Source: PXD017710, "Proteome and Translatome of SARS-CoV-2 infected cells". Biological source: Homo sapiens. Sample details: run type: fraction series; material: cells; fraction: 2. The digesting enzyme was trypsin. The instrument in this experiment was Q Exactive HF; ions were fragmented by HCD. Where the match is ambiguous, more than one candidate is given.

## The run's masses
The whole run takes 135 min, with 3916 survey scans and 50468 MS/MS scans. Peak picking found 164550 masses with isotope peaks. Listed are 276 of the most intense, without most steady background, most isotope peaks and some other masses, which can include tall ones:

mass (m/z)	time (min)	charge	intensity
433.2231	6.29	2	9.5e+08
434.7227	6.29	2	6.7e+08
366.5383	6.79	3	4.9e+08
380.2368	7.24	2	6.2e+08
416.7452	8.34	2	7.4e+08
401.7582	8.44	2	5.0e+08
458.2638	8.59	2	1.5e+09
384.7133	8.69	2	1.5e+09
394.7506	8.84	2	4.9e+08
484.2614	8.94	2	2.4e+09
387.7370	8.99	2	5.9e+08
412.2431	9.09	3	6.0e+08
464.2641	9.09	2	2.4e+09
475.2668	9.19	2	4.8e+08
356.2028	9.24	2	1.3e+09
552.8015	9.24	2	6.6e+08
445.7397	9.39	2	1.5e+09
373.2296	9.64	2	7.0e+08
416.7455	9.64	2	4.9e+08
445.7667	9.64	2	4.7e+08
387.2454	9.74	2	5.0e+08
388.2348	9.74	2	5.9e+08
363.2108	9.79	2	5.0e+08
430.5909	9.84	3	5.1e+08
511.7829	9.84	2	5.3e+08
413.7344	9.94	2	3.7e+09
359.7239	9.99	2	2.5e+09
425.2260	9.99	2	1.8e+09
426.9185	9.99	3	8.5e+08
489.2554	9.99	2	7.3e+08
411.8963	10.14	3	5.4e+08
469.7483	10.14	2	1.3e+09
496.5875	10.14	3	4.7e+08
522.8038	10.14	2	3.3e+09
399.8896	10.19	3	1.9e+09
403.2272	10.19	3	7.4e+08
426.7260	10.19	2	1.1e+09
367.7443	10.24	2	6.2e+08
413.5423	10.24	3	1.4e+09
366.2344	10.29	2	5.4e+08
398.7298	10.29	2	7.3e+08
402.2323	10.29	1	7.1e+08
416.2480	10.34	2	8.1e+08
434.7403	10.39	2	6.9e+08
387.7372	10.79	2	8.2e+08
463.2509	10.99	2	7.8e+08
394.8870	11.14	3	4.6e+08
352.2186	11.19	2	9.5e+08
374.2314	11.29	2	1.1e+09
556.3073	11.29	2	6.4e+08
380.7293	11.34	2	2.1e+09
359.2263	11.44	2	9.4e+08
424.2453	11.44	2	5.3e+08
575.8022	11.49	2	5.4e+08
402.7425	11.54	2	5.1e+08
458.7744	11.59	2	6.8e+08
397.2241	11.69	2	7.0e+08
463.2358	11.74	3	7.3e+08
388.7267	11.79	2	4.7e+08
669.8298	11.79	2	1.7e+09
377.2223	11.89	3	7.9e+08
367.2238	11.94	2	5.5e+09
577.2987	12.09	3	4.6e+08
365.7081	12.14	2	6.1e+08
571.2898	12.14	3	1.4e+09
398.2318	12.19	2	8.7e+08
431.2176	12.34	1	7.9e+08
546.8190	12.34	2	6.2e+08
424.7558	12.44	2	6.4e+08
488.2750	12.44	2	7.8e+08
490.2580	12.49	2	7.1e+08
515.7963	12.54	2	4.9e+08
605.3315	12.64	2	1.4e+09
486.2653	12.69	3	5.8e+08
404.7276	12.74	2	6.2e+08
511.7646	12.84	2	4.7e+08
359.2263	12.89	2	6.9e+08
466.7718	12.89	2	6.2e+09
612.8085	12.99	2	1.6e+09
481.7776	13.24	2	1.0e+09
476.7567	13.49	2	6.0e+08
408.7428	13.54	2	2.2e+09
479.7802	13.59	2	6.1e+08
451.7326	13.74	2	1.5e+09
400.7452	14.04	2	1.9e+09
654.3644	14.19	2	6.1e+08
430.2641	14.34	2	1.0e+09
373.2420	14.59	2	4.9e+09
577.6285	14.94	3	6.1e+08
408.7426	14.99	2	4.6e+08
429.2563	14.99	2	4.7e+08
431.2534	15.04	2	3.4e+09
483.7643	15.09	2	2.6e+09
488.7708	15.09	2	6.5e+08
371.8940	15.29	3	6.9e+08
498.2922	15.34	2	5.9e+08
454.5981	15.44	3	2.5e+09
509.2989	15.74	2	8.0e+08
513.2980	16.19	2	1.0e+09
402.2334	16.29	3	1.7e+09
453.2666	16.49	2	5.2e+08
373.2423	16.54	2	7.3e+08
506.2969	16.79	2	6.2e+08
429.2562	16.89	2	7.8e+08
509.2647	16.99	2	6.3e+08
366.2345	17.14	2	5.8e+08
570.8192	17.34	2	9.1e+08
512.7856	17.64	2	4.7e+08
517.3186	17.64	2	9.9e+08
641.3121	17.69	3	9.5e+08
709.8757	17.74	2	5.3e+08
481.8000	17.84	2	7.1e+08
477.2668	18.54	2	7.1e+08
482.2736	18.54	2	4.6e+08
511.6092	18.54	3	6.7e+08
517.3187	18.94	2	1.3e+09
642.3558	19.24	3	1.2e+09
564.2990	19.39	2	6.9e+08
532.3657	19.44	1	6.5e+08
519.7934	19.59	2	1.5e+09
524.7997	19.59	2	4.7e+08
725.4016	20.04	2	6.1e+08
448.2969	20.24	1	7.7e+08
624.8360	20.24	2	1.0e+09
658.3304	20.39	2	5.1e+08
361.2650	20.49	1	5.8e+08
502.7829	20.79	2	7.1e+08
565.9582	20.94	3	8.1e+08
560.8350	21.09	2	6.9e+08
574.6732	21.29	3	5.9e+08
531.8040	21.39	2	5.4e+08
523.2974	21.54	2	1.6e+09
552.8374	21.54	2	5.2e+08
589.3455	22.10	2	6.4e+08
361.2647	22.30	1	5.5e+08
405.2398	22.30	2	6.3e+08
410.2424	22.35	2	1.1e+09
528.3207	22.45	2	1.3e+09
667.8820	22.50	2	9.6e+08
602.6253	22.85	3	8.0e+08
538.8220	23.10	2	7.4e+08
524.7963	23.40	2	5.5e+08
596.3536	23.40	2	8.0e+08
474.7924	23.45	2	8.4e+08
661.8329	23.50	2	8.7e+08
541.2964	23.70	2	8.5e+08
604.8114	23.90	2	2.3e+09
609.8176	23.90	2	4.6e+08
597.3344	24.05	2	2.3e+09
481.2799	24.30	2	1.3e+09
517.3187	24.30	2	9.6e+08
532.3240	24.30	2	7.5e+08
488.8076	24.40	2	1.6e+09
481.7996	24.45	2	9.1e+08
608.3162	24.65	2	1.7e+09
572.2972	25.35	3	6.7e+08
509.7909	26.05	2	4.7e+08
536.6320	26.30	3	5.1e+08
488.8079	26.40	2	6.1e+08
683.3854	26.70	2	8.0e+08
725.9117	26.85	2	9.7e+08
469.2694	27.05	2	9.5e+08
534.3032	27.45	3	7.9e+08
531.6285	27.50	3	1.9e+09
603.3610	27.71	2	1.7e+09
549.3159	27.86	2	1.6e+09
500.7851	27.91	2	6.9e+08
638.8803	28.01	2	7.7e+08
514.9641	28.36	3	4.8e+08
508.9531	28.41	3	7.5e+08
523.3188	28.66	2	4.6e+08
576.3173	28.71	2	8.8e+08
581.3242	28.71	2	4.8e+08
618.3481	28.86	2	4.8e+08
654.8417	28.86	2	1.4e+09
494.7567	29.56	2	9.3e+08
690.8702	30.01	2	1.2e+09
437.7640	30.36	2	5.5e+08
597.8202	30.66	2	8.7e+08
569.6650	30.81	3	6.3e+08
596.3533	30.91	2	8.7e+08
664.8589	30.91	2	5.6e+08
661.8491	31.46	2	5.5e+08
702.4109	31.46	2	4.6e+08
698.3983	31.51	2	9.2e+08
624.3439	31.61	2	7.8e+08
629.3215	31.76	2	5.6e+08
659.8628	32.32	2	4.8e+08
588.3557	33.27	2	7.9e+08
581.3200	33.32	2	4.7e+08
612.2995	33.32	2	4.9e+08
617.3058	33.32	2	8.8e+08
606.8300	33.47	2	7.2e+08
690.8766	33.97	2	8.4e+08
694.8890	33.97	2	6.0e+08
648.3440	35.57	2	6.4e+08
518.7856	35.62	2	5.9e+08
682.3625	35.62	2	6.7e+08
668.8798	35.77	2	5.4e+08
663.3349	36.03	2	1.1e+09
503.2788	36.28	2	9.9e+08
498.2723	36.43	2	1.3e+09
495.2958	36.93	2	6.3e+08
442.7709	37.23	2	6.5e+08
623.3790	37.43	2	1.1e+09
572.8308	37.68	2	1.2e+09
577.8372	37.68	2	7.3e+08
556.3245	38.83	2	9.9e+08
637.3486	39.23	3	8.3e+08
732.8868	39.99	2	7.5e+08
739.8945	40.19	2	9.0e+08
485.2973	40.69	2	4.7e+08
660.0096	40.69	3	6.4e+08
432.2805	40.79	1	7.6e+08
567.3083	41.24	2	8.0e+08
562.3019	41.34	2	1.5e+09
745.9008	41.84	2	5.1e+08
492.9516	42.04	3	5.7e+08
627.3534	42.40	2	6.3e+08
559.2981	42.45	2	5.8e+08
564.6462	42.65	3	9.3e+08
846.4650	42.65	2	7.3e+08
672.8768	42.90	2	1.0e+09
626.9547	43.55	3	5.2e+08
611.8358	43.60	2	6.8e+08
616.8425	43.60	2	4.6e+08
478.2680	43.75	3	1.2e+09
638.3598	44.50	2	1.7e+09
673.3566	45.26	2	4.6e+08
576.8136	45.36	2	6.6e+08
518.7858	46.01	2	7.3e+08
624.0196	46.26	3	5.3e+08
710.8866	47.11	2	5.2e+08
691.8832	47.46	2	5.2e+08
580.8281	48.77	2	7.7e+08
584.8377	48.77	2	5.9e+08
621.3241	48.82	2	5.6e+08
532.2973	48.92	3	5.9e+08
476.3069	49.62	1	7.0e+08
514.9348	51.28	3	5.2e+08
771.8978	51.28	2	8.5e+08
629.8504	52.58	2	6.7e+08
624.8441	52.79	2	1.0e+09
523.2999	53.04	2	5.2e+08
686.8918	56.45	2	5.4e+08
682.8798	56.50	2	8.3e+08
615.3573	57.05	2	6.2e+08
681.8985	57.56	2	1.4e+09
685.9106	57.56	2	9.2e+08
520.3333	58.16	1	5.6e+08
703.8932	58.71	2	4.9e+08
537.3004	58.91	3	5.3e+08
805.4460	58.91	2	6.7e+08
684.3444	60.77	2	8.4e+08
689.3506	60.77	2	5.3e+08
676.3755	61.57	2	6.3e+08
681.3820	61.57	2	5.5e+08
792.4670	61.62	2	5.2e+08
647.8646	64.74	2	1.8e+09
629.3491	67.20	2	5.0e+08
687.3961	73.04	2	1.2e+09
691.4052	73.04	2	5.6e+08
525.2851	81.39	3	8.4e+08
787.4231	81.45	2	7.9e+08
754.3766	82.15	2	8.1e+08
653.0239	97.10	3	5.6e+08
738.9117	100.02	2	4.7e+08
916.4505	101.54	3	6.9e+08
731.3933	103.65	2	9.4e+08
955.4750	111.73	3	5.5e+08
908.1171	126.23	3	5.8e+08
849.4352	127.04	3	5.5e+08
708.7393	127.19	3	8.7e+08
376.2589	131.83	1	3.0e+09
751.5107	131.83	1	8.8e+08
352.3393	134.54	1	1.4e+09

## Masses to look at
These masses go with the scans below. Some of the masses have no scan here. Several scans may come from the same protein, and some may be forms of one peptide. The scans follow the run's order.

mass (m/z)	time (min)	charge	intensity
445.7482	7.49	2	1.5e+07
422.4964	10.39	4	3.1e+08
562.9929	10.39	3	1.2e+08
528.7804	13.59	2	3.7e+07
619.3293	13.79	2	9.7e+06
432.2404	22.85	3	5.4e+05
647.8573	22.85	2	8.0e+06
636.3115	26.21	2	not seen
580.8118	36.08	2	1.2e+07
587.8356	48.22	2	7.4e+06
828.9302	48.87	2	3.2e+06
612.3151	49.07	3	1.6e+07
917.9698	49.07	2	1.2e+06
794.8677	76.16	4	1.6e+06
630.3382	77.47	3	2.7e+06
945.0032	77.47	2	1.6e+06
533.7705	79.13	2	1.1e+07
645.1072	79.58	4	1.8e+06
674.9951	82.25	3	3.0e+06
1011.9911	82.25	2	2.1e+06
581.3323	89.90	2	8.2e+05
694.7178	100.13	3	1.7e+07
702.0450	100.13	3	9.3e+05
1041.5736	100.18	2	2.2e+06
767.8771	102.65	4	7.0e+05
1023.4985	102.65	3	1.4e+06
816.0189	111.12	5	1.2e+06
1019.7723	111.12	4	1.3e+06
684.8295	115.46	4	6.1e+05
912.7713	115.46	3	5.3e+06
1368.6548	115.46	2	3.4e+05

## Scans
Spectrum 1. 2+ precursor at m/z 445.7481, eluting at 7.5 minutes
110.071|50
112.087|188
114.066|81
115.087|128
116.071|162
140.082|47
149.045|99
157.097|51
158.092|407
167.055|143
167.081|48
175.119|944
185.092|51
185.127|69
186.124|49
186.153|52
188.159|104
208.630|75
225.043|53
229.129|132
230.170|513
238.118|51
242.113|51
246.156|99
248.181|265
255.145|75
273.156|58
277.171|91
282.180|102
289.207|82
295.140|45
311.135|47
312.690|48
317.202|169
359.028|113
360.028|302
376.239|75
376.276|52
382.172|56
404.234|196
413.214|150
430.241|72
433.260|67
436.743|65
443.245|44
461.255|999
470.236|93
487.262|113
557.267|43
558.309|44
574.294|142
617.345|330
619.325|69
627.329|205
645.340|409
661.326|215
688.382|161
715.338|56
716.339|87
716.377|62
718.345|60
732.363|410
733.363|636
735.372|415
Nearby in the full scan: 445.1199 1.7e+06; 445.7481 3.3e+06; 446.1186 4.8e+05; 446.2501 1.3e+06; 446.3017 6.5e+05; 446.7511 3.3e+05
Best candidate: [+229.1629]-SSGPSAR (firm)
Source protein: PRKC apoptosis WT1 regulator protein (PAWR, Q96IZ0)
Peak assignments:
112.09 immonium R-NH3
157.10 int(PS-CO)
158.09 y1-NH3
167.08 int(PS-H2O)
175.12 y1
185.09 int(PS)
229.13 y2-NH3
230.17 cleaved tag
242.11 int(SGP)
246.16 y2
289.21 a1
317.20 b1
376.24 a2
404.23 b2
413.21 y4-NH3
430.24 y4
433.26 a3
436.74 parent-H2O^2
443.25 b3-H2O
461.26 b3
470.24 y5-NH3
487.26 y5
557.27 y6-NH3
558.31 b4
574.29 y6
617.35 a5
627.33 b5-H2O
645.34 b5
688.38 a6
716.38 b6

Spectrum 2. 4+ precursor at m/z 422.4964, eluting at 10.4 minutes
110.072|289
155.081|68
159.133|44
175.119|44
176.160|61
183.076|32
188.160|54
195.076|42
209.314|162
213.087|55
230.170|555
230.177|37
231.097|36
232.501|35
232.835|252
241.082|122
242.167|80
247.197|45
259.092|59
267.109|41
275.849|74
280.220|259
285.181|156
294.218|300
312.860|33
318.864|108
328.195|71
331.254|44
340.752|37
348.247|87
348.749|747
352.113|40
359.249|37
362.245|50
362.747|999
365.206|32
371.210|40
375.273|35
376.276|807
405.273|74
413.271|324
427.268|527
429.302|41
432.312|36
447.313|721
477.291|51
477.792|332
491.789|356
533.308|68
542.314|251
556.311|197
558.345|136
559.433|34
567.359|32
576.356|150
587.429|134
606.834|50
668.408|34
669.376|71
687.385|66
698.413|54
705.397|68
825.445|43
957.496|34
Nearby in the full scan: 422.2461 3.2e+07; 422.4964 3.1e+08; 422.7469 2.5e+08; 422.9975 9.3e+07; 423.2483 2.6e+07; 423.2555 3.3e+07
Best candidate: [+229.1629]-K[+229.1629]HEEEEAK[+229.1629] (firm)
Source protein: Proteasome subunit alpha type-4 (PSMA4, P25789)
Peak assignments:
110.07 immonium H
230.17 cleaved tag
231.10 int(EE-CO)
241.08 int(EE-H2O)
242.17 b2^3
259.09 int(EE)
267.11 int(HE)
285.18 b3^3
294.22 b1^2
328.20 b4^3
359.25 y1-NH3
362.75 b2^2
371.21 b5^3
376.28 y1
427.27 b3^2
429.30 y2-H2O
447.31 y2
491.79 b4^2
556.31 b5^2
558.35 y3-H2O
559.43 a1
576.36 y3
587.43 b1
687.39 y4-H2O
705.40 y4

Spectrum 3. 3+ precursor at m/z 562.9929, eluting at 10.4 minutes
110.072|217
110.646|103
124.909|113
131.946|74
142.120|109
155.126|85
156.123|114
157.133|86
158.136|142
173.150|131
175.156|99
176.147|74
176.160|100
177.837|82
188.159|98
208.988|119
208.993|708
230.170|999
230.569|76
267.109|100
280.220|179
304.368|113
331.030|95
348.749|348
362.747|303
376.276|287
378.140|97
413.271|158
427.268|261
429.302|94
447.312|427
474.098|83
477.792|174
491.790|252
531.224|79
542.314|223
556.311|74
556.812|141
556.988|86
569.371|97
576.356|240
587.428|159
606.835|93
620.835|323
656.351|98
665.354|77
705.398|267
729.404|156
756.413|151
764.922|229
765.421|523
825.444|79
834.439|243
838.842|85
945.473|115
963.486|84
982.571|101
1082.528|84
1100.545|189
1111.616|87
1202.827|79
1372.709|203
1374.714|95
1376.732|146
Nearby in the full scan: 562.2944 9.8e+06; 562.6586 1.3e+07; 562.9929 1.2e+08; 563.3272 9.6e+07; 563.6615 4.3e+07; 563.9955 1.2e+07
Same neutral mass as scan 2, at another charge and at about the same time. The peaks in common include that scan's b2^2, b3^2, b4^2, b5^2, y1, y2, y3 and y4.
Best candidate: [+229.1629]-K[+229.1629]HEEEEAK[+229.1629] (firm)
Source protein: Proteasome subunit alpha type-4 (PSMA4, P25789)
Peak assignments:
110.07 immonium H
230.17 cleaved tag
362.75 b2^2
376.28 y1
427.27 b3^2
429.30 y2-H2O
447.31 y2
491.79 b4^2
556.31 b5^2
556.99 parent-H2O^3
576.36 y3
587.43 b1
620.84 b6^2
656.35 b7^2
705.40 y4
834.44 y5
945.47 y6-H2O
963.49 y6
982.57 b4
1082.53 y7-H2O
1100.55 y7
1111.62 b5

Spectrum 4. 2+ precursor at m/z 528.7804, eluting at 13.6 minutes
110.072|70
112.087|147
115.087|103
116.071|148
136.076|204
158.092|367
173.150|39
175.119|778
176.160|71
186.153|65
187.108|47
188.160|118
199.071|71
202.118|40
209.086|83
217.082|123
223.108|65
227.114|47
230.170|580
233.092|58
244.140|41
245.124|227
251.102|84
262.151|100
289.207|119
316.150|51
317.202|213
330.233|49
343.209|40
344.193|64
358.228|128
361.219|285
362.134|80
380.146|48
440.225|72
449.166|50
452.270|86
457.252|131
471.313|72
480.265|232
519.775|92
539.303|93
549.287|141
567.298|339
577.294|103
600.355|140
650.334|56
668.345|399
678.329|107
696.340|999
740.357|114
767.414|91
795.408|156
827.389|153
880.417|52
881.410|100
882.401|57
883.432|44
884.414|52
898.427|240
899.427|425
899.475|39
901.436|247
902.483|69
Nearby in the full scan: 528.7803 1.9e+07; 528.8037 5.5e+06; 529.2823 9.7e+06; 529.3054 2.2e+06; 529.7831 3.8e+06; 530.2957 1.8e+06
Best candidate: [+229.1629]-SYSEVSR (firm)
Source protein: Starch-binding domain-containing protein 1 (STBD1, O95210)
Peak assignments:
112.09 immonium R-NH3
136.08 immonium Y
158.09 y1-NH3
175.12 y1
187.11 int(VS)
199.07 int(SE-H2O)
217.08 int(SE)
223.11 int(YS-CO)
230.17 cleaved tag
233.09 int(YS-H2O)
244.14 y2-H2O
245.12 y2-NH3
251.10 int(YS)
262.15 y2
289.21 a1
316.15 int(SEV)
317.20 b1
343.21 y3-H2O
344.19 y3-NH3
361.22 y3
362.13 int(YSE-H2O)
380.15 int(YSE)
452.27 a2
480.27 b2
519.78 parent-H2O^2
539.30 a3
549.29 b3-H2O
567.30 b3
577.29 y5
668.35 a4
678.33 b4-H2O
696.34 b4
740.36 y6
767.41 a5
795.41 b5

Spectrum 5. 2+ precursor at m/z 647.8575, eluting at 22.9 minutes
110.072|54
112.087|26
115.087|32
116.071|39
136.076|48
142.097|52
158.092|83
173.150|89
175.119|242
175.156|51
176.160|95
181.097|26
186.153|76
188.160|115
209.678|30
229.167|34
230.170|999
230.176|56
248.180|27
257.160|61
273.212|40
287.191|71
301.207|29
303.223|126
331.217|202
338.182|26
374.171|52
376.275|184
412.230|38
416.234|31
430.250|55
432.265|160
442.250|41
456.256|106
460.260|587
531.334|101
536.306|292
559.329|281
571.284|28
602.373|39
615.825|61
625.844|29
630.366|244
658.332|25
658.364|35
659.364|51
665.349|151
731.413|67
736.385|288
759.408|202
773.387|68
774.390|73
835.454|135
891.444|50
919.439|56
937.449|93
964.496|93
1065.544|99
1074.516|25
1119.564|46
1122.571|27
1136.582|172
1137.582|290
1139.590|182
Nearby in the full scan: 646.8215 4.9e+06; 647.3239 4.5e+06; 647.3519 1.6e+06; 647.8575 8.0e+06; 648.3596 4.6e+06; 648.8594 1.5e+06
Best candidate: [+229.1629]-TEVAEC[+57.0215]K[+229.1629] (firm)
Source protein: General transcription factor 3C polypeptide 4 (GTF3C4, Q9UKN8)
Peak assignments:
230.17 cleaved tag
303.22 a1
331.22 b1
376.28 y1
432.27 a2
442.25 b2-H2O
460.26 b2
531.33 a3
536.31 y2
559.33 b3
602.37 a4
630.37 b4
665.35 y3
731.41 a5
736.39 y4
759.41 b5
835.45 y5
891.44 a6
919.44 b6
964.50 y6

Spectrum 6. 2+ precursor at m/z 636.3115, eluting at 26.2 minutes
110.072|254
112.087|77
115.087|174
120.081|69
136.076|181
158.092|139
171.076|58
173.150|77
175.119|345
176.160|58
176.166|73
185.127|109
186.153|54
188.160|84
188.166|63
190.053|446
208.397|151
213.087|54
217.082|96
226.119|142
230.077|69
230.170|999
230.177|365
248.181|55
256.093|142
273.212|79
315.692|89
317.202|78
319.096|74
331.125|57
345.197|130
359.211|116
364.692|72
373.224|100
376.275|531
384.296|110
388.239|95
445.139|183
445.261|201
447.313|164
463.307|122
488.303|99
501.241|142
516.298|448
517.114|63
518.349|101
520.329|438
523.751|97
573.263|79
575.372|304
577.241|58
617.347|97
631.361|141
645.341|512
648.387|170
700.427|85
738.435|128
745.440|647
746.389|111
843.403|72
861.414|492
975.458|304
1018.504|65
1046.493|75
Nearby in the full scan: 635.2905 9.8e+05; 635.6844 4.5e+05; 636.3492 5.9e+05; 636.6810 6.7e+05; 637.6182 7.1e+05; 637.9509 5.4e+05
Best candidate: [+42.0106]-M[+15.9949]ESGAYGAAK[+229.1629] (firm)
Source protein: Synaptogyrin-2 (SYNGR2, O43760)
Peak assignments:
136.08 immonium Y
190.05 b1
230.17 cleaved tag
319.10 b2
376.28 y1
445.14 b4-H2O
447.31 y2
518.35 y3
575.37 y4
738.44 y5

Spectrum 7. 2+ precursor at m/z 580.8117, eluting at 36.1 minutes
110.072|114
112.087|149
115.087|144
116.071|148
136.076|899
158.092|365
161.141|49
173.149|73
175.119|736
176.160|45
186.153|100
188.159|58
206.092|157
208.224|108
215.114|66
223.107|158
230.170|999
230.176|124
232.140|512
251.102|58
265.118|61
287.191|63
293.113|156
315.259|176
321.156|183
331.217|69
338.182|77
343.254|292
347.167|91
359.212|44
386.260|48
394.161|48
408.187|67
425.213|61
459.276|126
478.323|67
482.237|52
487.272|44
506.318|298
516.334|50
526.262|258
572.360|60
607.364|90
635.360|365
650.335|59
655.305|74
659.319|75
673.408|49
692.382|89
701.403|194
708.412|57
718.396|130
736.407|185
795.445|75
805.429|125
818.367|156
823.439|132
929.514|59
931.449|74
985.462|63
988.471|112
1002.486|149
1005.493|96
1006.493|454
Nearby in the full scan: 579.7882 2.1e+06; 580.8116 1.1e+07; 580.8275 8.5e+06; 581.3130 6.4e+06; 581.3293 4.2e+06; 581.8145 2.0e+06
Best candidate: [+229.1629]-LYETSYR (firm)
Source protein: General transcription factor 3C polypeptide 4 (GTF3C4, Q9UKN8)
Peak assignments:
112.09 immonium R-NH3
136.08 immonium Y
158.09 y1-NH3
175.12 y1
223.11 int(SY-CO)
230.17 cleaved tag
251.10 int(SY)
265.12 int(YE-CO)
293.11 int(YE)
315.26 a1
321.16 y2-NH3
338.18 y2
343.25 b1
394.16 int(YET)
408.19 y3-NH3
425.21 y3
478.32 a2
506.32 b2
526.26 y4
607.36 a3
635.36 b3
655.31 y5
708.41 a4
718.40 b4-H2O
736.41 b4
795.45 a5
805.43 b5-H2O
818.37 y6
823.44 b5

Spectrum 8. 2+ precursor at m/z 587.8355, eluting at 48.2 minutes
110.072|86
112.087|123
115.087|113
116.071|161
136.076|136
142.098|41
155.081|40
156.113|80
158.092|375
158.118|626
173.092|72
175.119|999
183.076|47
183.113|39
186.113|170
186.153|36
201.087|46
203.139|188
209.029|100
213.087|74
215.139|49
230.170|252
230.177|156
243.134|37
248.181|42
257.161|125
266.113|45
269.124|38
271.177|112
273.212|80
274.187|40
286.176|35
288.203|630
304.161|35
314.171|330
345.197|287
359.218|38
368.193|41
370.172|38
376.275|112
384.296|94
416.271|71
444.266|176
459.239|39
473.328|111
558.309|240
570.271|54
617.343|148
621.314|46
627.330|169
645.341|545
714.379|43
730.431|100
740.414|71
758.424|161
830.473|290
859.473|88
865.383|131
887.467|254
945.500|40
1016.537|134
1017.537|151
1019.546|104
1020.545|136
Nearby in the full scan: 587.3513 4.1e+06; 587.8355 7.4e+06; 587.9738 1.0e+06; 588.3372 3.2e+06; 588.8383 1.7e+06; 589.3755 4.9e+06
Best candidate: [+229.1629]-DVNSIELR (firm)
Source protein: Beta-mannosidase (MANBA, O00462)
Peak assignments:
112.09 immonium R-NH3
158.09 y1-NH3
175.12 y1
215.14 int(IE-CO)
230.17 cleaved tag
243.13 int(IE)
271.18 y2-NH3
288.20 y2
345.20 b1
416.27 a2
444.27 b2
558.31 b3
617.34 a4
627.33 b4-H2O
645.34 b4
714.38 y6-NH3
730.43 a5
740.41 b5-H2O
758.42 b5
830.47 y7
859.47 a6
887.47 b6

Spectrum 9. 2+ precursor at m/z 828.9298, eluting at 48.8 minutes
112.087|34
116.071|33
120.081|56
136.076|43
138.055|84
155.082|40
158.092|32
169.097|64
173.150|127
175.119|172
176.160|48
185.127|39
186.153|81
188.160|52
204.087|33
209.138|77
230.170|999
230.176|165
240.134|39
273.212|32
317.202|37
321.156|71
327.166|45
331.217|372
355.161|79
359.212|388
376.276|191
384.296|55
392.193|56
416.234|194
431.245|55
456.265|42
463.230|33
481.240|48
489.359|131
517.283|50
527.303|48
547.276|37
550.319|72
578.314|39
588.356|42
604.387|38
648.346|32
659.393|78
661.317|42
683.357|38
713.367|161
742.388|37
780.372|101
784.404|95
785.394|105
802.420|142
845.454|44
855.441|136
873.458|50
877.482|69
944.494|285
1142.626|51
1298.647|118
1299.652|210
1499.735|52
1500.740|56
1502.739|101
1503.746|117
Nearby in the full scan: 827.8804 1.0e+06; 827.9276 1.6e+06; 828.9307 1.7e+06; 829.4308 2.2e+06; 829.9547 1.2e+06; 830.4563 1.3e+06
Best candidate: [+229.1629]-EPAADAAPGPSAAFR (firm)
Source protein: General transcription factor 3C polypeptide 4 (GTF3C4, Q9UKN8)
Peak assignments:
112.09 immonium R-NH3
120.08 immonium F
158.09 y1-NH3
175.12 y1
230.17 cleaved tag
240.13 int(PAA)
327.17 int(PSAA)
331.22 a1
355.16 int(PAAD)
359.21 b1
456.27 b2
481.24 int(PGPSAA)
527.30 b3
648.35 y6
713.37 b5
784.40 b6
785.39 y8-NH3
802.42 y8
855.44 b7
873.46 y9
944.49 y10
1298.65 y14

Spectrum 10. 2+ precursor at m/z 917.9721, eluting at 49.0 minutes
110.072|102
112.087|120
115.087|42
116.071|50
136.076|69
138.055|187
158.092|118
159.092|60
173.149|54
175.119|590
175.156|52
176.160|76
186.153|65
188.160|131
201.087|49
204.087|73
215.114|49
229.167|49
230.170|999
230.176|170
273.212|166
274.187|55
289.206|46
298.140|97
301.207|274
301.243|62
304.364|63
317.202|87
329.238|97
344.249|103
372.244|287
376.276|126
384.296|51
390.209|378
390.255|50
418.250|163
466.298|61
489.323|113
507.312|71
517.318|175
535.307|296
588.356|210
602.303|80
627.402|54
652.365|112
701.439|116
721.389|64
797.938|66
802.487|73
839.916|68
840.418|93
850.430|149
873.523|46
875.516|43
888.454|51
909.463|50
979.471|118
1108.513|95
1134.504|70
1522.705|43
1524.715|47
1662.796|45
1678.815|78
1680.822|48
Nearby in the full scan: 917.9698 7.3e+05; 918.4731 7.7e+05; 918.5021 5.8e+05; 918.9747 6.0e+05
Best candidate: [+229.1629]-STVALTAAGEAEDGTGR (firm)
Source protein: Protein Shroom2 (SHROOM2, Q13796)
Peak assignments:
112.09 immonium R-NH3
158.09 y1-NH3
175.12 y1
215.11 y2-NH3
230.17 cleaved tag
289.21 a1
317.20 b1
390.21 y4
390.26 a2
418.25 b2
489.32 a3
517.32 b3
588.36 b4
701.44 b5
802.49 b6
873.52 b7
909.46 parent-NH3^2
1134.50 y12

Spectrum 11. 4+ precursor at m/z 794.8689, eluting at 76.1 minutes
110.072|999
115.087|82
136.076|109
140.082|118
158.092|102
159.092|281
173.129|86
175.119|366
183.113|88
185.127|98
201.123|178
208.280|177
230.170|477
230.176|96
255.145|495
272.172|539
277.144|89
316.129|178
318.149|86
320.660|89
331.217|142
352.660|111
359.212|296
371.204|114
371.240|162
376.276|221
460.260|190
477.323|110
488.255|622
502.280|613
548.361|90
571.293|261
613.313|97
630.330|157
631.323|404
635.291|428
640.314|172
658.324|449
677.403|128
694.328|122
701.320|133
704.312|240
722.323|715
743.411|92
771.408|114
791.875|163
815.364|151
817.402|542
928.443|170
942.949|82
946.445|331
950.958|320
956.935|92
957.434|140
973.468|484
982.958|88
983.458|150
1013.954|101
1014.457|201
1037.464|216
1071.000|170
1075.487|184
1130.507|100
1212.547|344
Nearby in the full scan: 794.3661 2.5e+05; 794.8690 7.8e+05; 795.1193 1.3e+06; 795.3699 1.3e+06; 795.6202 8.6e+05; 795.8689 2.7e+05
Best candidate: [+229.1629]-EEM[+15.9949]SLSDLNSQDRVDHEEWEMVPR (firm)
Source protein: Starch-binding domain-containing protein 1 (STBD1, O95210)
Peak assignments:
110.07 immonium H
158.09 y1-NH3
159.09 immonium W
173.13 int(SL-CO)
175.12 y1
183.11 int(SL-H2O)
201.12 int(SL)
230.17 cleaved tag
255.15 y2-NH3
272.17 y2
316.13 int(EW)
331.22 a1
359.21 b1
371.20 int(DRV)
371.24 y3
460.26 a2
488.26 b2
502.28 y4
571.29 b3-CH4SO
613.31 y5-H2O
631.32 y5
635.29 b3
658.32 b4-CH4SO
694.33 a4
701.32 b16^3
704.31 b4-H2O
722.32 b4
771.41 b5-CH4SO
791.88 y12^2
817.40 y6
928.44 y7-H2O
946.45 y7
956.94 y15^2
957.43 y15^2 iso1
973.47 b7-CH4SO
982.96 b15^2
983.46 b15^2 iso1
1013.95 y16^2
1014.46 y16^2 iso1
1037.46 b7
1075.49 y8
1212.55 y9

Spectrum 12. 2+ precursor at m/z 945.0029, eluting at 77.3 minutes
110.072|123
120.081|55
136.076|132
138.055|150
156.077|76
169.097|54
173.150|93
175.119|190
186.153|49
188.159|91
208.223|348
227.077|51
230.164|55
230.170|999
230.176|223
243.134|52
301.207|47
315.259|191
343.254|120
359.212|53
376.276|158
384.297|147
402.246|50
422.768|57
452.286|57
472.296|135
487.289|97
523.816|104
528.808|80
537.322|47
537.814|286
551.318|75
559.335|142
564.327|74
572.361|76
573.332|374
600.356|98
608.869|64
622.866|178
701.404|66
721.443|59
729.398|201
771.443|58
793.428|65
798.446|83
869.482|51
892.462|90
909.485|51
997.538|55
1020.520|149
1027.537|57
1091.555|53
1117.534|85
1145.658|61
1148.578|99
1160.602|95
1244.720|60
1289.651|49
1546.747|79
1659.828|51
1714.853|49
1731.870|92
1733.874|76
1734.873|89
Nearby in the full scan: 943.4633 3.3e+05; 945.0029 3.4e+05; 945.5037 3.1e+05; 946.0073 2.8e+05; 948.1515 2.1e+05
Best candidate: [+229.1629]-IEQEYQAGPLELNR (firm)
Source protein: Epididymis-specific alpha-mannosidase (MAN2B2, Q9Y2E5)
Peak assignments:
136.08 immonium Y
175.12 y1
230.17 cleaved tag
315.26 a1
343.25 b1
402.25 y3
472.30 b2
572.36 a3
600.36 b3
701.40 a4
729.40 b4
798.45 y7
869.48 y8
892.46 b5
997.54 y9
1020.52 b6
1091.56 b7
1148.58 b8
1160.60 y10
1289.65 y11
1546.75 y13

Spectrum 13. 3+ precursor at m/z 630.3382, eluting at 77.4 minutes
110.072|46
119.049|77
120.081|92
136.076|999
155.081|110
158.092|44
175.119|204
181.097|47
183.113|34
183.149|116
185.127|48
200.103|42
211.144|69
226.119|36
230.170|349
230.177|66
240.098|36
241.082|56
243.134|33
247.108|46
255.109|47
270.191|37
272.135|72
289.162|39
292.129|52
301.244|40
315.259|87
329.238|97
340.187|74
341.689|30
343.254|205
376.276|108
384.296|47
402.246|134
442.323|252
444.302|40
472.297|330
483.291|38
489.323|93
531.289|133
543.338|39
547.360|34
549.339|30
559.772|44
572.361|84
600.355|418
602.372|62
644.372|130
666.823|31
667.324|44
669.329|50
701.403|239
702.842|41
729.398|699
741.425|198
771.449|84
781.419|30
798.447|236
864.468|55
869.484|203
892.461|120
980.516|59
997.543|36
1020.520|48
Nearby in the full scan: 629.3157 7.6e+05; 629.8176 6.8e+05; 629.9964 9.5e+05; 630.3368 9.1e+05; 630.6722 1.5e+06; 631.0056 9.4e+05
Same neutral mass as scan 12, at another charge and at about the same time. Recurring here: that scan's b4, b5, b6, y1, y3, y7, y8 and y9.
Best candidate: [+229.1629]-IEQEYQAGPLELNR (firm)
Source protein: Epididymis-specific alpha-mannosidase (MAN2B2, Q9Y2E5)
Peak assignments:
136.08 immonium Y
155.08 int(GP)
158.09 y1-NH3
175.12 y1
183.15 int(PL-CO)
200.10 int(QA)
211.14 int(PL)
226.12 int(AGP)
230.17 cleaved tag
243.13 int(LE)
272.14 y2-NH3
289.16 y2
292.13 int(YQ)
315.26 a1
340.19 int(PLE)
343.25 b1
402.25 y3
444.30 a2
472.30 b2
531.29 y4
572.36 a3
600.36 b3
644.37 y5
701.40 a4
729.40 b4
741.43 y6
781.42 y7-NH3
798.45 y7
864.47 a5
869.48 y8
892.46 b5
980.52 y9-NH3
997.54 y9
1020.52 b6

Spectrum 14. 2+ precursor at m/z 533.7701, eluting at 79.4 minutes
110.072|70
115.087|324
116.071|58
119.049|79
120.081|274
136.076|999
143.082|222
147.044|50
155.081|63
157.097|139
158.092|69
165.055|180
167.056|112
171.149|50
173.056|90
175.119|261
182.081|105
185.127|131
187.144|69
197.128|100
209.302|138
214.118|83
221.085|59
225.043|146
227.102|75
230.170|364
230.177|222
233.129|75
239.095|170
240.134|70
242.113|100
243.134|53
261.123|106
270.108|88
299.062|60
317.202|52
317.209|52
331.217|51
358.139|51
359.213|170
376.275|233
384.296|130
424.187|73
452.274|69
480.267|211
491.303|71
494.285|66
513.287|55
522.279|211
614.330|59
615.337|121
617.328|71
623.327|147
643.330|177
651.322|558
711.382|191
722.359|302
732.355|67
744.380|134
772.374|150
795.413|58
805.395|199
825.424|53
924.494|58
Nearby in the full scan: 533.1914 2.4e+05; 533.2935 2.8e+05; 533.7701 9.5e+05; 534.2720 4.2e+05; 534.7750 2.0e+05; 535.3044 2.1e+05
Best candidate: unknown

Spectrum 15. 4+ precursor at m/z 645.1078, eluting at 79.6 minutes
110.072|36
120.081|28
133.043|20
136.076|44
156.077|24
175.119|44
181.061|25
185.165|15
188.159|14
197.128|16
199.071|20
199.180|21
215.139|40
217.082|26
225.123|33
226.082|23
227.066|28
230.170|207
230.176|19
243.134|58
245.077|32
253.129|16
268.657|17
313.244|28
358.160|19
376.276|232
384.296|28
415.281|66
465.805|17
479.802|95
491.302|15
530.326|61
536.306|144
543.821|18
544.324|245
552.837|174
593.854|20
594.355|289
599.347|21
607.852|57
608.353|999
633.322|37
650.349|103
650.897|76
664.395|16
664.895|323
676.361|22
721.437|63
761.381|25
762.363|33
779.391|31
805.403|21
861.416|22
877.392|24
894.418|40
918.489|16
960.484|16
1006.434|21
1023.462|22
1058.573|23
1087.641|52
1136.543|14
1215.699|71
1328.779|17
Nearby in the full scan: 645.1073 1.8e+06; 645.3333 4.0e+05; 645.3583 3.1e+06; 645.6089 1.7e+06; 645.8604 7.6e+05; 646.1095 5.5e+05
Best candidate: no peptide assigned

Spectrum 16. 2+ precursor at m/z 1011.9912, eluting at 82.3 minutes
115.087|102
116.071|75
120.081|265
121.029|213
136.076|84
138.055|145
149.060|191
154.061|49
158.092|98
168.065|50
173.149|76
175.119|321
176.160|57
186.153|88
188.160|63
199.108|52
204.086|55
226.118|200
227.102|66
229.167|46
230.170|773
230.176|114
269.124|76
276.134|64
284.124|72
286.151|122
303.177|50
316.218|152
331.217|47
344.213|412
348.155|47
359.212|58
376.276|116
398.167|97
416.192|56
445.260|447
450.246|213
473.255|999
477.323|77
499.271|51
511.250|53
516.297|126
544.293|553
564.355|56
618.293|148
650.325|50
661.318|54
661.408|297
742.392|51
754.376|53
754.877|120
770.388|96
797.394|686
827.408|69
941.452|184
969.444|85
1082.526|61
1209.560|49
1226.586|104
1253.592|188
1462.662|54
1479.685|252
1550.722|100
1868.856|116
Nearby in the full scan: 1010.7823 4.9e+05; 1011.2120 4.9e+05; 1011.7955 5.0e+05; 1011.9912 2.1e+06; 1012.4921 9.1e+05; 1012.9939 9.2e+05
Best candidate: [+229.1629]-NEAPEGNLGDFAEFQR (firm)
Source protein: General transcription factor 3C polypeptide 4 (GTF3C4, Q9UKN8)
Peak assignments:
120.08 immonium F
158.09 y1-NH3
175.12 y1
199.11 int(PE-CO)
227.10 int(PE)
230.17 cleaved tag
276.13 int(FQ)
284.12 int(PEG)
286.15 y2-NH3
303.18 y2
316.22 a1
344.21 b1
348.16 int(FAE)
398.17 int(PEGN)
445.26 a2
450.25 y3
473.26 b2
511.25 int(PEGNL)
516.30 a3
544.29 b3
618.29 y11-H2O^2
650.33 y5
742.39 a5
770.39 b5
797.39 y6
827.41 b6
941.45 b7
969.44 y8
1082.53 y9
1209.56 b10-NH3
1226.59 b10
1253.59 y11
1462.66 y13-NH3
1479.69 y13
1550.72 y14

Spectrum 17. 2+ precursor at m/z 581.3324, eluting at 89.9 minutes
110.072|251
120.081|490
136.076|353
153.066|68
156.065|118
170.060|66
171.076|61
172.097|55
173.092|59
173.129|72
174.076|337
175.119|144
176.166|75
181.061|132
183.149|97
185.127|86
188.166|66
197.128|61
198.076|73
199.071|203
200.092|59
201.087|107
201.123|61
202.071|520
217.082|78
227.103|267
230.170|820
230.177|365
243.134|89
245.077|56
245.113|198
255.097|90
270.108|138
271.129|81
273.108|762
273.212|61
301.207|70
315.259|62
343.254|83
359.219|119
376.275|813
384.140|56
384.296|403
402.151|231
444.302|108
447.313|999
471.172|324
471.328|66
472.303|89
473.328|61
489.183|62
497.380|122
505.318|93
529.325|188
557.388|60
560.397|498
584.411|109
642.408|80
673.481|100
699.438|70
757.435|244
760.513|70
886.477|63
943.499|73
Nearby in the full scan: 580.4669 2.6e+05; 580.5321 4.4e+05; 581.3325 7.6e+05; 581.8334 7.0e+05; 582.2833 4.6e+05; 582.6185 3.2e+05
Best candidate: not identified

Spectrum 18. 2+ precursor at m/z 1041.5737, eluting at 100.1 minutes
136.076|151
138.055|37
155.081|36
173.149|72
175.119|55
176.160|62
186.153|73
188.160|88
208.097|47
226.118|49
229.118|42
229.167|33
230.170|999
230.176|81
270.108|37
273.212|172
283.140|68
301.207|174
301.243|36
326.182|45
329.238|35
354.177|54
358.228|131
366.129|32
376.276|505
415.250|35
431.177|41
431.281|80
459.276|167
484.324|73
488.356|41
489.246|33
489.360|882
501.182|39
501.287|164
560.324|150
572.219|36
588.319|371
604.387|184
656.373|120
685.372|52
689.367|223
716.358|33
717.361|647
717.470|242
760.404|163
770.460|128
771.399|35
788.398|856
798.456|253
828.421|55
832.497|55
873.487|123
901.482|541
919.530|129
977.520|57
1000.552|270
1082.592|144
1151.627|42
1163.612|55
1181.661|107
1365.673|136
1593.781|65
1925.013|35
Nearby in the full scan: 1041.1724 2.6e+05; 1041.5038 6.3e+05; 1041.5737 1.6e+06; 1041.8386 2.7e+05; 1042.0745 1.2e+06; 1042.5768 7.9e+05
Best candidate: [+229.1629]-AGTEEAIVYSDIDLK[+229.1629] (firm)
Source protein: Omega-amidase NIT2 (NIT2, Q9NQR4)
Peak assignments:
136.08 immonium Y
229.12 int(DI)
230.17 cleaved tag
273.21 a1
301.21 b1
358.23 b2
366.13 int(YSD)
376.28 y1
431.18 int(TEEA)
431.28 a3
459.28 b3
489.36 y2
560.32 a4
588.32 b4
604.39 y3
689.37 a5
717.36 b5
717.47 y4
760.40 a6
788.40 b6
832.50 y5
873.49 a7
901.48 b7
919.53 y6
1000.55 b8
1082.59 y7
1163.61 b9
1181.66 y8
1365.67 b11
1593.78 b13

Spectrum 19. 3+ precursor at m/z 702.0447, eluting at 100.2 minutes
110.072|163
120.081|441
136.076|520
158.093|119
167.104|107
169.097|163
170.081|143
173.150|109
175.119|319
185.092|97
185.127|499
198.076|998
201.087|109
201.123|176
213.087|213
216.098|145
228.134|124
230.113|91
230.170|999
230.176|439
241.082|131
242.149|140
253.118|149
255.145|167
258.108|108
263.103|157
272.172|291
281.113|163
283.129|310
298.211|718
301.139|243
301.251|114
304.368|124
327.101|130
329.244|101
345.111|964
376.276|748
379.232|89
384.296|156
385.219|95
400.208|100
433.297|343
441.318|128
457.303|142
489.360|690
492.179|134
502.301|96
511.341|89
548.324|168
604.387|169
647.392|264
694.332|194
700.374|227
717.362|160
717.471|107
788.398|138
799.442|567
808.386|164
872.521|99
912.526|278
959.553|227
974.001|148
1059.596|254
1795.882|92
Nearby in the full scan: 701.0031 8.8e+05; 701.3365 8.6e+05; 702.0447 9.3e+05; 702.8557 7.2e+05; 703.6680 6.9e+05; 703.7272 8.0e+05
Best candidate: [+229.1629]-AGTEEAIVYSDIDLK[+229.1629] and a sodium ion in place of a proton (+21.982 Da), position not fixed by the fragments (tentative)
Source protein: Omega-amidase NIT2 (NIT2, Q9NQR4), if the peptide is right
Peak assignments:
136.08 immonium Y
230.17 cleaved tag
376.28 y1
489.36 y2
604.39 y3
717.36 b5
717.47 y4
788.40 b6

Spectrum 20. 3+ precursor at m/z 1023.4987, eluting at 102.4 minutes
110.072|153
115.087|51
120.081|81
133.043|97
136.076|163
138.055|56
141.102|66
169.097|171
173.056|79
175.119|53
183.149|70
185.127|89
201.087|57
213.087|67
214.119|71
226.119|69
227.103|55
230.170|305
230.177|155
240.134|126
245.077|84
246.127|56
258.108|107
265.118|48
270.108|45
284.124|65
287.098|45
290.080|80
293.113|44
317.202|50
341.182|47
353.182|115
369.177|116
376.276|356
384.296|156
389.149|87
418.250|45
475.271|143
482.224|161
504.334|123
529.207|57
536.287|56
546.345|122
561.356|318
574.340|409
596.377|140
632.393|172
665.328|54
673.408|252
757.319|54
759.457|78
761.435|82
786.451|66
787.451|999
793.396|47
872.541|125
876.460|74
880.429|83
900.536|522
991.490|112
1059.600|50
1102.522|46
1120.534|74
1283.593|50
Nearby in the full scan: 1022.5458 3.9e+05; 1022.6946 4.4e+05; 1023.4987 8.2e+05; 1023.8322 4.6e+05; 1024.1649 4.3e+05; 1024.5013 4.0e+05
Best candidate: [+229.1629]-STGVVNIPAAEC[+57.0215]LDEYEDDEAGQK[+229.1629] (firm)
Source protein: PRKC apoptosis WT1 regulator protein (PAWR, Q96IZ0)
Peak assignments:
133.04 immonium C(cam)
136.08 immonium Y
141.10 int(PA-CO)
169.10 int(PA)
201.09 int(AE)
214.12 int(VN)
230.17 cleaved tag
240.13 int(PAA)
245.08 int(DE)
258.11 int(EAG)
265.12 int(EY-CO)
290.08 int(EC[+57.0215])
293.11 int(EY)
317.20 b1
369.18 int(PAAE)
376.28 y1
389.15 int(C[+57.0215]LD)
418.25 b2
475.27 b3
504.33 y2
529.21 int(PAAEC[+57.0215])
546.35 a4
561.36 y3
574.34 b4
632.39 y4
673.41 b5
759.46 a6
761.44 y5
787.45 b6
872.54 a7
876.46 y6
900.54 b7
991.49 y7
1102.52 y8-H2O
1120.53 y8
1283.59 y9

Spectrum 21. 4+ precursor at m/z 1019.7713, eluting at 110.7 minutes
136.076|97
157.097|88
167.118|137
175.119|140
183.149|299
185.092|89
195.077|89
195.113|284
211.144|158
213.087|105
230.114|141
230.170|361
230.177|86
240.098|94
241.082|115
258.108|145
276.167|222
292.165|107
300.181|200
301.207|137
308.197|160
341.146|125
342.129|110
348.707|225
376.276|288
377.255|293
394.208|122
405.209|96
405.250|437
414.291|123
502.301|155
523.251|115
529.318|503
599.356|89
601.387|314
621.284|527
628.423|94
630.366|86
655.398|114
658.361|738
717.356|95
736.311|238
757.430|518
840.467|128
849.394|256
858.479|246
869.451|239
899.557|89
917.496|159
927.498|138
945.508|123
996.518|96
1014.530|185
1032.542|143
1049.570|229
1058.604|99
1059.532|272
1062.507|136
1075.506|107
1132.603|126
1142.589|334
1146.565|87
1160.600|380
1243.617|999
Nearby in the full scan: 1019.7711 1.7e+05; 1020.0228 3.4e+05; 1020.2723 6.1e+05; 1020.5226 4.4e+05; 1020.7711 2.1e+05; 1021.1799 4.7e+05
Best candidate: [+229.1629]-ALDEVTSSQPPPLPPPPPPAQETQEPSPILDSEETR (firm)
Source protein: Drebrin (DBN1, Q16643)
Peak assignments:
157.10 int(PS-CO)
167.12 int(PP-CO)
175.12 y1
183.15 int(PL-CO)
185.09 int(PS)
195.11 int(PP)
211.14 int(PL)
230.11 int(TQ)
230.17 cleaved tag
240.10 int(QE-H2O)
258.11 int(QE)
276.17 y2
292.17 int(PPP)
301.21 b1
308.20 int(PPL)
394.21 int(PPAQ)
405.21 y3
405.25 int(PPPL)
414.29 b2
502.30 int(PPPLP)
523.25 int(PPAQE)
529.32 b3
599.36 int(PPPLPP)
621.28 y5
630.37 a4
658.36 b4
736.31 y6
757.43 b5
840.47 b6-H2O
849.39 y7
858.48 b6
927.50 b7-H2O
945.51 b7
1014.53 b8-H2O
1032.54 b8
1059.53 y9
1062.51 y19^2
1132.60 a9
1142.59 b9-H2O
1146.57 y10
1160.60 b9
1243.62 y11

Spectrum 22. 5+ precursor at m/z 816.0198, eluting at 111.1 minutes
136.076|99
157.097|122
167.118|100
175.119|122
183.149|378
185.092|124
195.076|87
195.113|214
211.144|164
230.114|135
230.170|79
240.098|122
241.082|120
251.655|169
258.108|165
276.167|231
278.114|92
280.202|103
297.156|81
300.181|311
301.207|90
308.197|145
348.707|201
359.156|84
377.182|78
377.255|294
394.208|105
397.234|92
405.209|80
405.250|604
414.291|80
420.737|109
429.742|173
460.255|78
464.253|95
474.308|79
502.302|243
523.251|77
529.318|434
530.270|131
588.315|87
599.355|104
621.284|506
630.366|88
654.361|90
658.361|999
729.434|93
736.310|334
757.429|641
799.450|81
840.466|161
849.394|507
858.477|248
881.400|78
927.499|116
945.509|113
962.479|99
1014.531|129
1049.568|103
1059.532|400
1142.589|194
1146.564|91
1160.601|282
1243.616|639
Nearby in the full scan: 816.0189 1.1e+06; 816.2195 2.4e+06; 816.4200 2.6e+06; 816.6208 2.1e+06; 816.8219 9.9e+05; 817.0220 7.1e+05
The same neutral mass as scan 21, in a different charge state and at about the same time. Recurring here: that scan's y2, y3, y5, y6, y7, y9, y10 and y11.
Best candidate: [+229.1629]-ALDEVTSSQPPPLPPPPPPAQETQEPSPILDSEETR (firm)
Source protein: Drebrin (DBN1, Q16643)
Peak assignments:
157.10 int(PS-CO)
167.12 int(PP-CO)
175.12 y1
183.15 int(PL-CO)
185.09 int(PS)
195.11 int(PP)
211.14 int(PL)
230.11 int(TQ)
230.17 cleaved tag
240.10 int(QE-H2O)
258.11 int(QE)
276.17 y2
297.16 int(PAQ)
301.21 b1
308.20 int(PPL)
359.16 int(QET)
394.21 int(PPAQ)
405.21 y3
405.25 int(PPPL)
414.29 b2
460.26 int(PPPPA)
502.30 int(PPPLP)
523.25 int(PPAQE)
529.32 b3
530.27 y9^2
588.32 int(PPPPAQ)
599.36 int(PPPLPP)
621.28 y5
630.37 a4
658.36 b4
729.43 a5
736.31 y6
757.43 b5
840.47 b6-H2O
849.39 y7
858.48 b6
927.50 b7-H2O
945.51 b7
962.48 y8
1014.53 b8-H2O
1059.53 y9
1142.59 b9-H2O
1146.56 y10
1160.60 b9
1243.62 y11

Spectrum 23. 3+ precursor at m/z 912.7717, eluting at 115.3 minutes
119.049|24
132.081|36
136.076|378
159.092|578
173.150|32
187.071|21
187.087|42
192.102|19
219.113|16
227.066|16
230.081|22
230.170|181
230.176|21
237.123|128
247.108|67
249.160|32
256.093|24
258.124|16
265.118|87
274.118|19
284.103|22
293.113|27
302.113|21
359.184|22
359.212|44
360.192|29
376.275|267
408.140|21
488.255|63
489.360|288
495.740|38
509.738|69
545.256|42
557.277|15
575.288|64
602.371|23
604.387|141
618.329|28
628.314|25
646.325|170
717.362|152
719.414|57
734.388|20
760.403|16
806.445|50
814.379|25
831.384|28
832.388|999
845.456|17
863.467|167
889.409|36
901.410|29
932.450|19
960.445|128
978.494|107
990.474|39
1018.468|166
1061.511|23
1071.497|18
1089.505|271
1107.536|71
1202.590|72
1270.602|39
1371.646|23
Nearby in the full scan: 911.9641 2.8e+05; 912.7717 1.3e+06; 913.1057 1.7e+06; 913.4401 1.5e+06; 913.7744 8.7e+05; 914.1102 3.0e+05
Best candidate: [+229.1629]-EESAADWALYTYEDGSDDLK[+229.1629] (firm)
Source protein: Drebrin (DBN1, Q16643)
Peak assignments:
136.08 immonium Y
159.09 immonium W
187.07 int(AD)
230.17 cleaved tag
237.12 int(YT-CO)
247.11 int(YT-H2O)
258.12 int(WA)
265.12 int(YT)
274.12 int(DW-CO)
293.11 int(YE)
302.11 int(DW)
359.21 b1
376.28 y1
408.14 int(YED)
488.26 b2
489.36 y2
557.28 b3-H2O
575.29 b3
604.39 y3
618.33 a4
628.31 b4-H2O
646.33 b4
717.36 b5
719.41 y4
806.45 y5
814.38 b6-H2O
832.39 b6
845.46 y6-H2O
863.47 y6
978.49 y7
990.47 a7
1018.47 b7
1061.51 a8
1071.50 b8-H2O
1089.51 b8
1107.54 y8
1202.59 b9
1270.60 y9
1371.65 y10

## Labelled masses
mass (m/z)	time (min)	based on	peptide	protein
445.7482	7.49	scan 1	[+229.1629]-SSGPSAR	PAWR
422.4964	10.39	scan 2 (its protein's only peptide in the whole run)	[+229.1629]-K[+229.1629]HEEEEAK[+229.1629]	PSMA4 (rests on one peptide)
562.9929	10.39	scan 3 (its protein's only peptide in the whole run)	[+229.1629]-K[+229.1629]HEEEEAK[+229.1629]	PSMA4 (rests on one peptide)
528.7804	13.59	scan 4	[+229.1629]-SYSEVSR	STBD1
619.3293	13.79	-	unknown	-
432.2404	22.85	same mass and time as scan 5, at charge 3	[+229.1629]-TEVAEC[+57.0215]K[+229.1629]	GTF3C4
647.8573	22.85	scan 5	[+229.1629]-TEVAEC[+57.0215]K[+229.1629]	GTF3C4
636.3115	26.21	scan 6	[+42.0106]-M[+15.9949]ESGAYGAAK[+229.1629]	SYNGR2
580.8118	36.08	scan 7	[+229.1629]-LYETSYR	GTF3C4
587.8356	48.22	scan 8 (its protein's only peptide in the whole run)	[+229.1629]-DVNSIELR	MANBA (rests on one peptide)
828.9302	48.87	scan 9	[+229.1629]-EPAADAAPGPSAAFR	GTF3C4
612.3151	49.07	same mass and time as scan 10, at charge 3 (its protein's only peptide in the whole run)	[+229.1629]-STVALTAAGEAEDGTGR	SHROOM2 (rests on one peptide)
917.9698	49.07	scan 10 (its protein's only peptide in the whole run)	[+229.1629]-STVALTAAGEAEDGTGR	SHROOM2 (rests on one peptide)
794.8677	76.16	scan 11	[+229.1629]-EEM[+15.9949]SLSDLNSQDRVDHEEWEMVPR	STBD1
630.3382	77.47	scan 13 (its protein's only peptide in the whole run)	[+229.1629]-IEQEYQAGPLELNR	MAN2B2 (rests on one peptide)
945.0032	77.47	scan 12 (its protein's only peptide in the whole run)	[+229.1629]-IEQEYQAGPLELNR	MAN2B2 (rests on one peptide)
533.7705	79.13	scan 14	unknown	-
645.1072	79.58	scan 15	unknown	-
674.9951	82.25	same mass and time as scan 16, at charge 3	[+229.1629]-NEAPEGNLGDFAEFQR	GTF3C4
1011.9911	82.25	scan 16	[+229.1629]-NEAPEGNLGDFAEFQR	GTF3C4
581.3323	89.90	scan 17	unknown	-
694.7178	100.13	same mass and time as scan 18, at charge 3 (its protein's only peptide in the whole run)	[+229.1629]-AGTEEAIVYSDIDLK[+229.1629]	NIT2 (rests on one peptide)
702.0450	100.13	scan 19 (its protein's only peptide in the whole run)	[+229.1629]-AGTEEAIVYSDIDLK[+229.1629], carrying a sodium ion in place of a proton (+21.982 Da) at an undetermined site (only a guess)	NIT2, if the peptide is right (rests on one peptide)
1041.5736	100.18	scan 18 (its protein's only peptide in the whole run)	[+229.1629]-AGTEEAIVYSDIDLK[+229.1629]	NIT2 (rests on one peptide)
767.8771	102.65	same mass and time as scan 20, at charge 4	[+229.1629]-STGVVNIPAAEC[+57.0215]LDEYEDDEAGQK[+229.1629]	PAWR
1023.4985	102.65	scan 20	[+229.1629]-STGVVNIPAAEC[+57.0215]LDEYEDDEAGQK[+229.1629]	PAWR
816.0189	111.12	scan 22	[+229.1629]-ALDEVTSSQPPPLPPPPPPAQETQEPSPILDSEETR	DBN1
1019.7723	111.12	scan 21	[+229.1629]-ALDEVTSSQPPPLPPPPPPAQETQEPSPILDSEETR	DBN1
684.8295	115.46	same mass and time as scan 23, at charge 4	[+229.1629]-EESAADWALYTYEDGSDDLK[+229.1629]	DBN1
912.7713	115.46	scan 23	[+229.1629]-EESAADWALYTYEDGSDDLK[+229.1629]	DBN1
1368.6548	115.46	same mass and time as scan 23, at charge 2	[+229.1629]-EESAADWALYTYEDGSDDLK[+229.1629]	DBN1

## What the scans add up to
- Scans 1 and 20: 2 peptides of PRKC apoptosis WT1 regulator protein (PAWR, Q96IZ0). These scans cover residues 139-145 and 162-185 of its 340 residues.
- Scans 4 and 11: 2 peptides of Starch-binding domain-containing protein 1 (STBD1, O95210). These scans cover residues 136-142 and 185-208 of its 358 residues.
- Scans 5, 7, 9 and 16: 4 peptides of General transcription factor 3C polypeptide 4 (GTF3C4, Q9UKN8). These scans cover residues 34-48, 124-130, 216-222 and 226-241 of its 822 residues.
- Scans 21, 22 and 23: 2 peptides of Drebrin (DBN1, Q16643). These scans cover residues 23-42 and 355-390 of its 649 residues.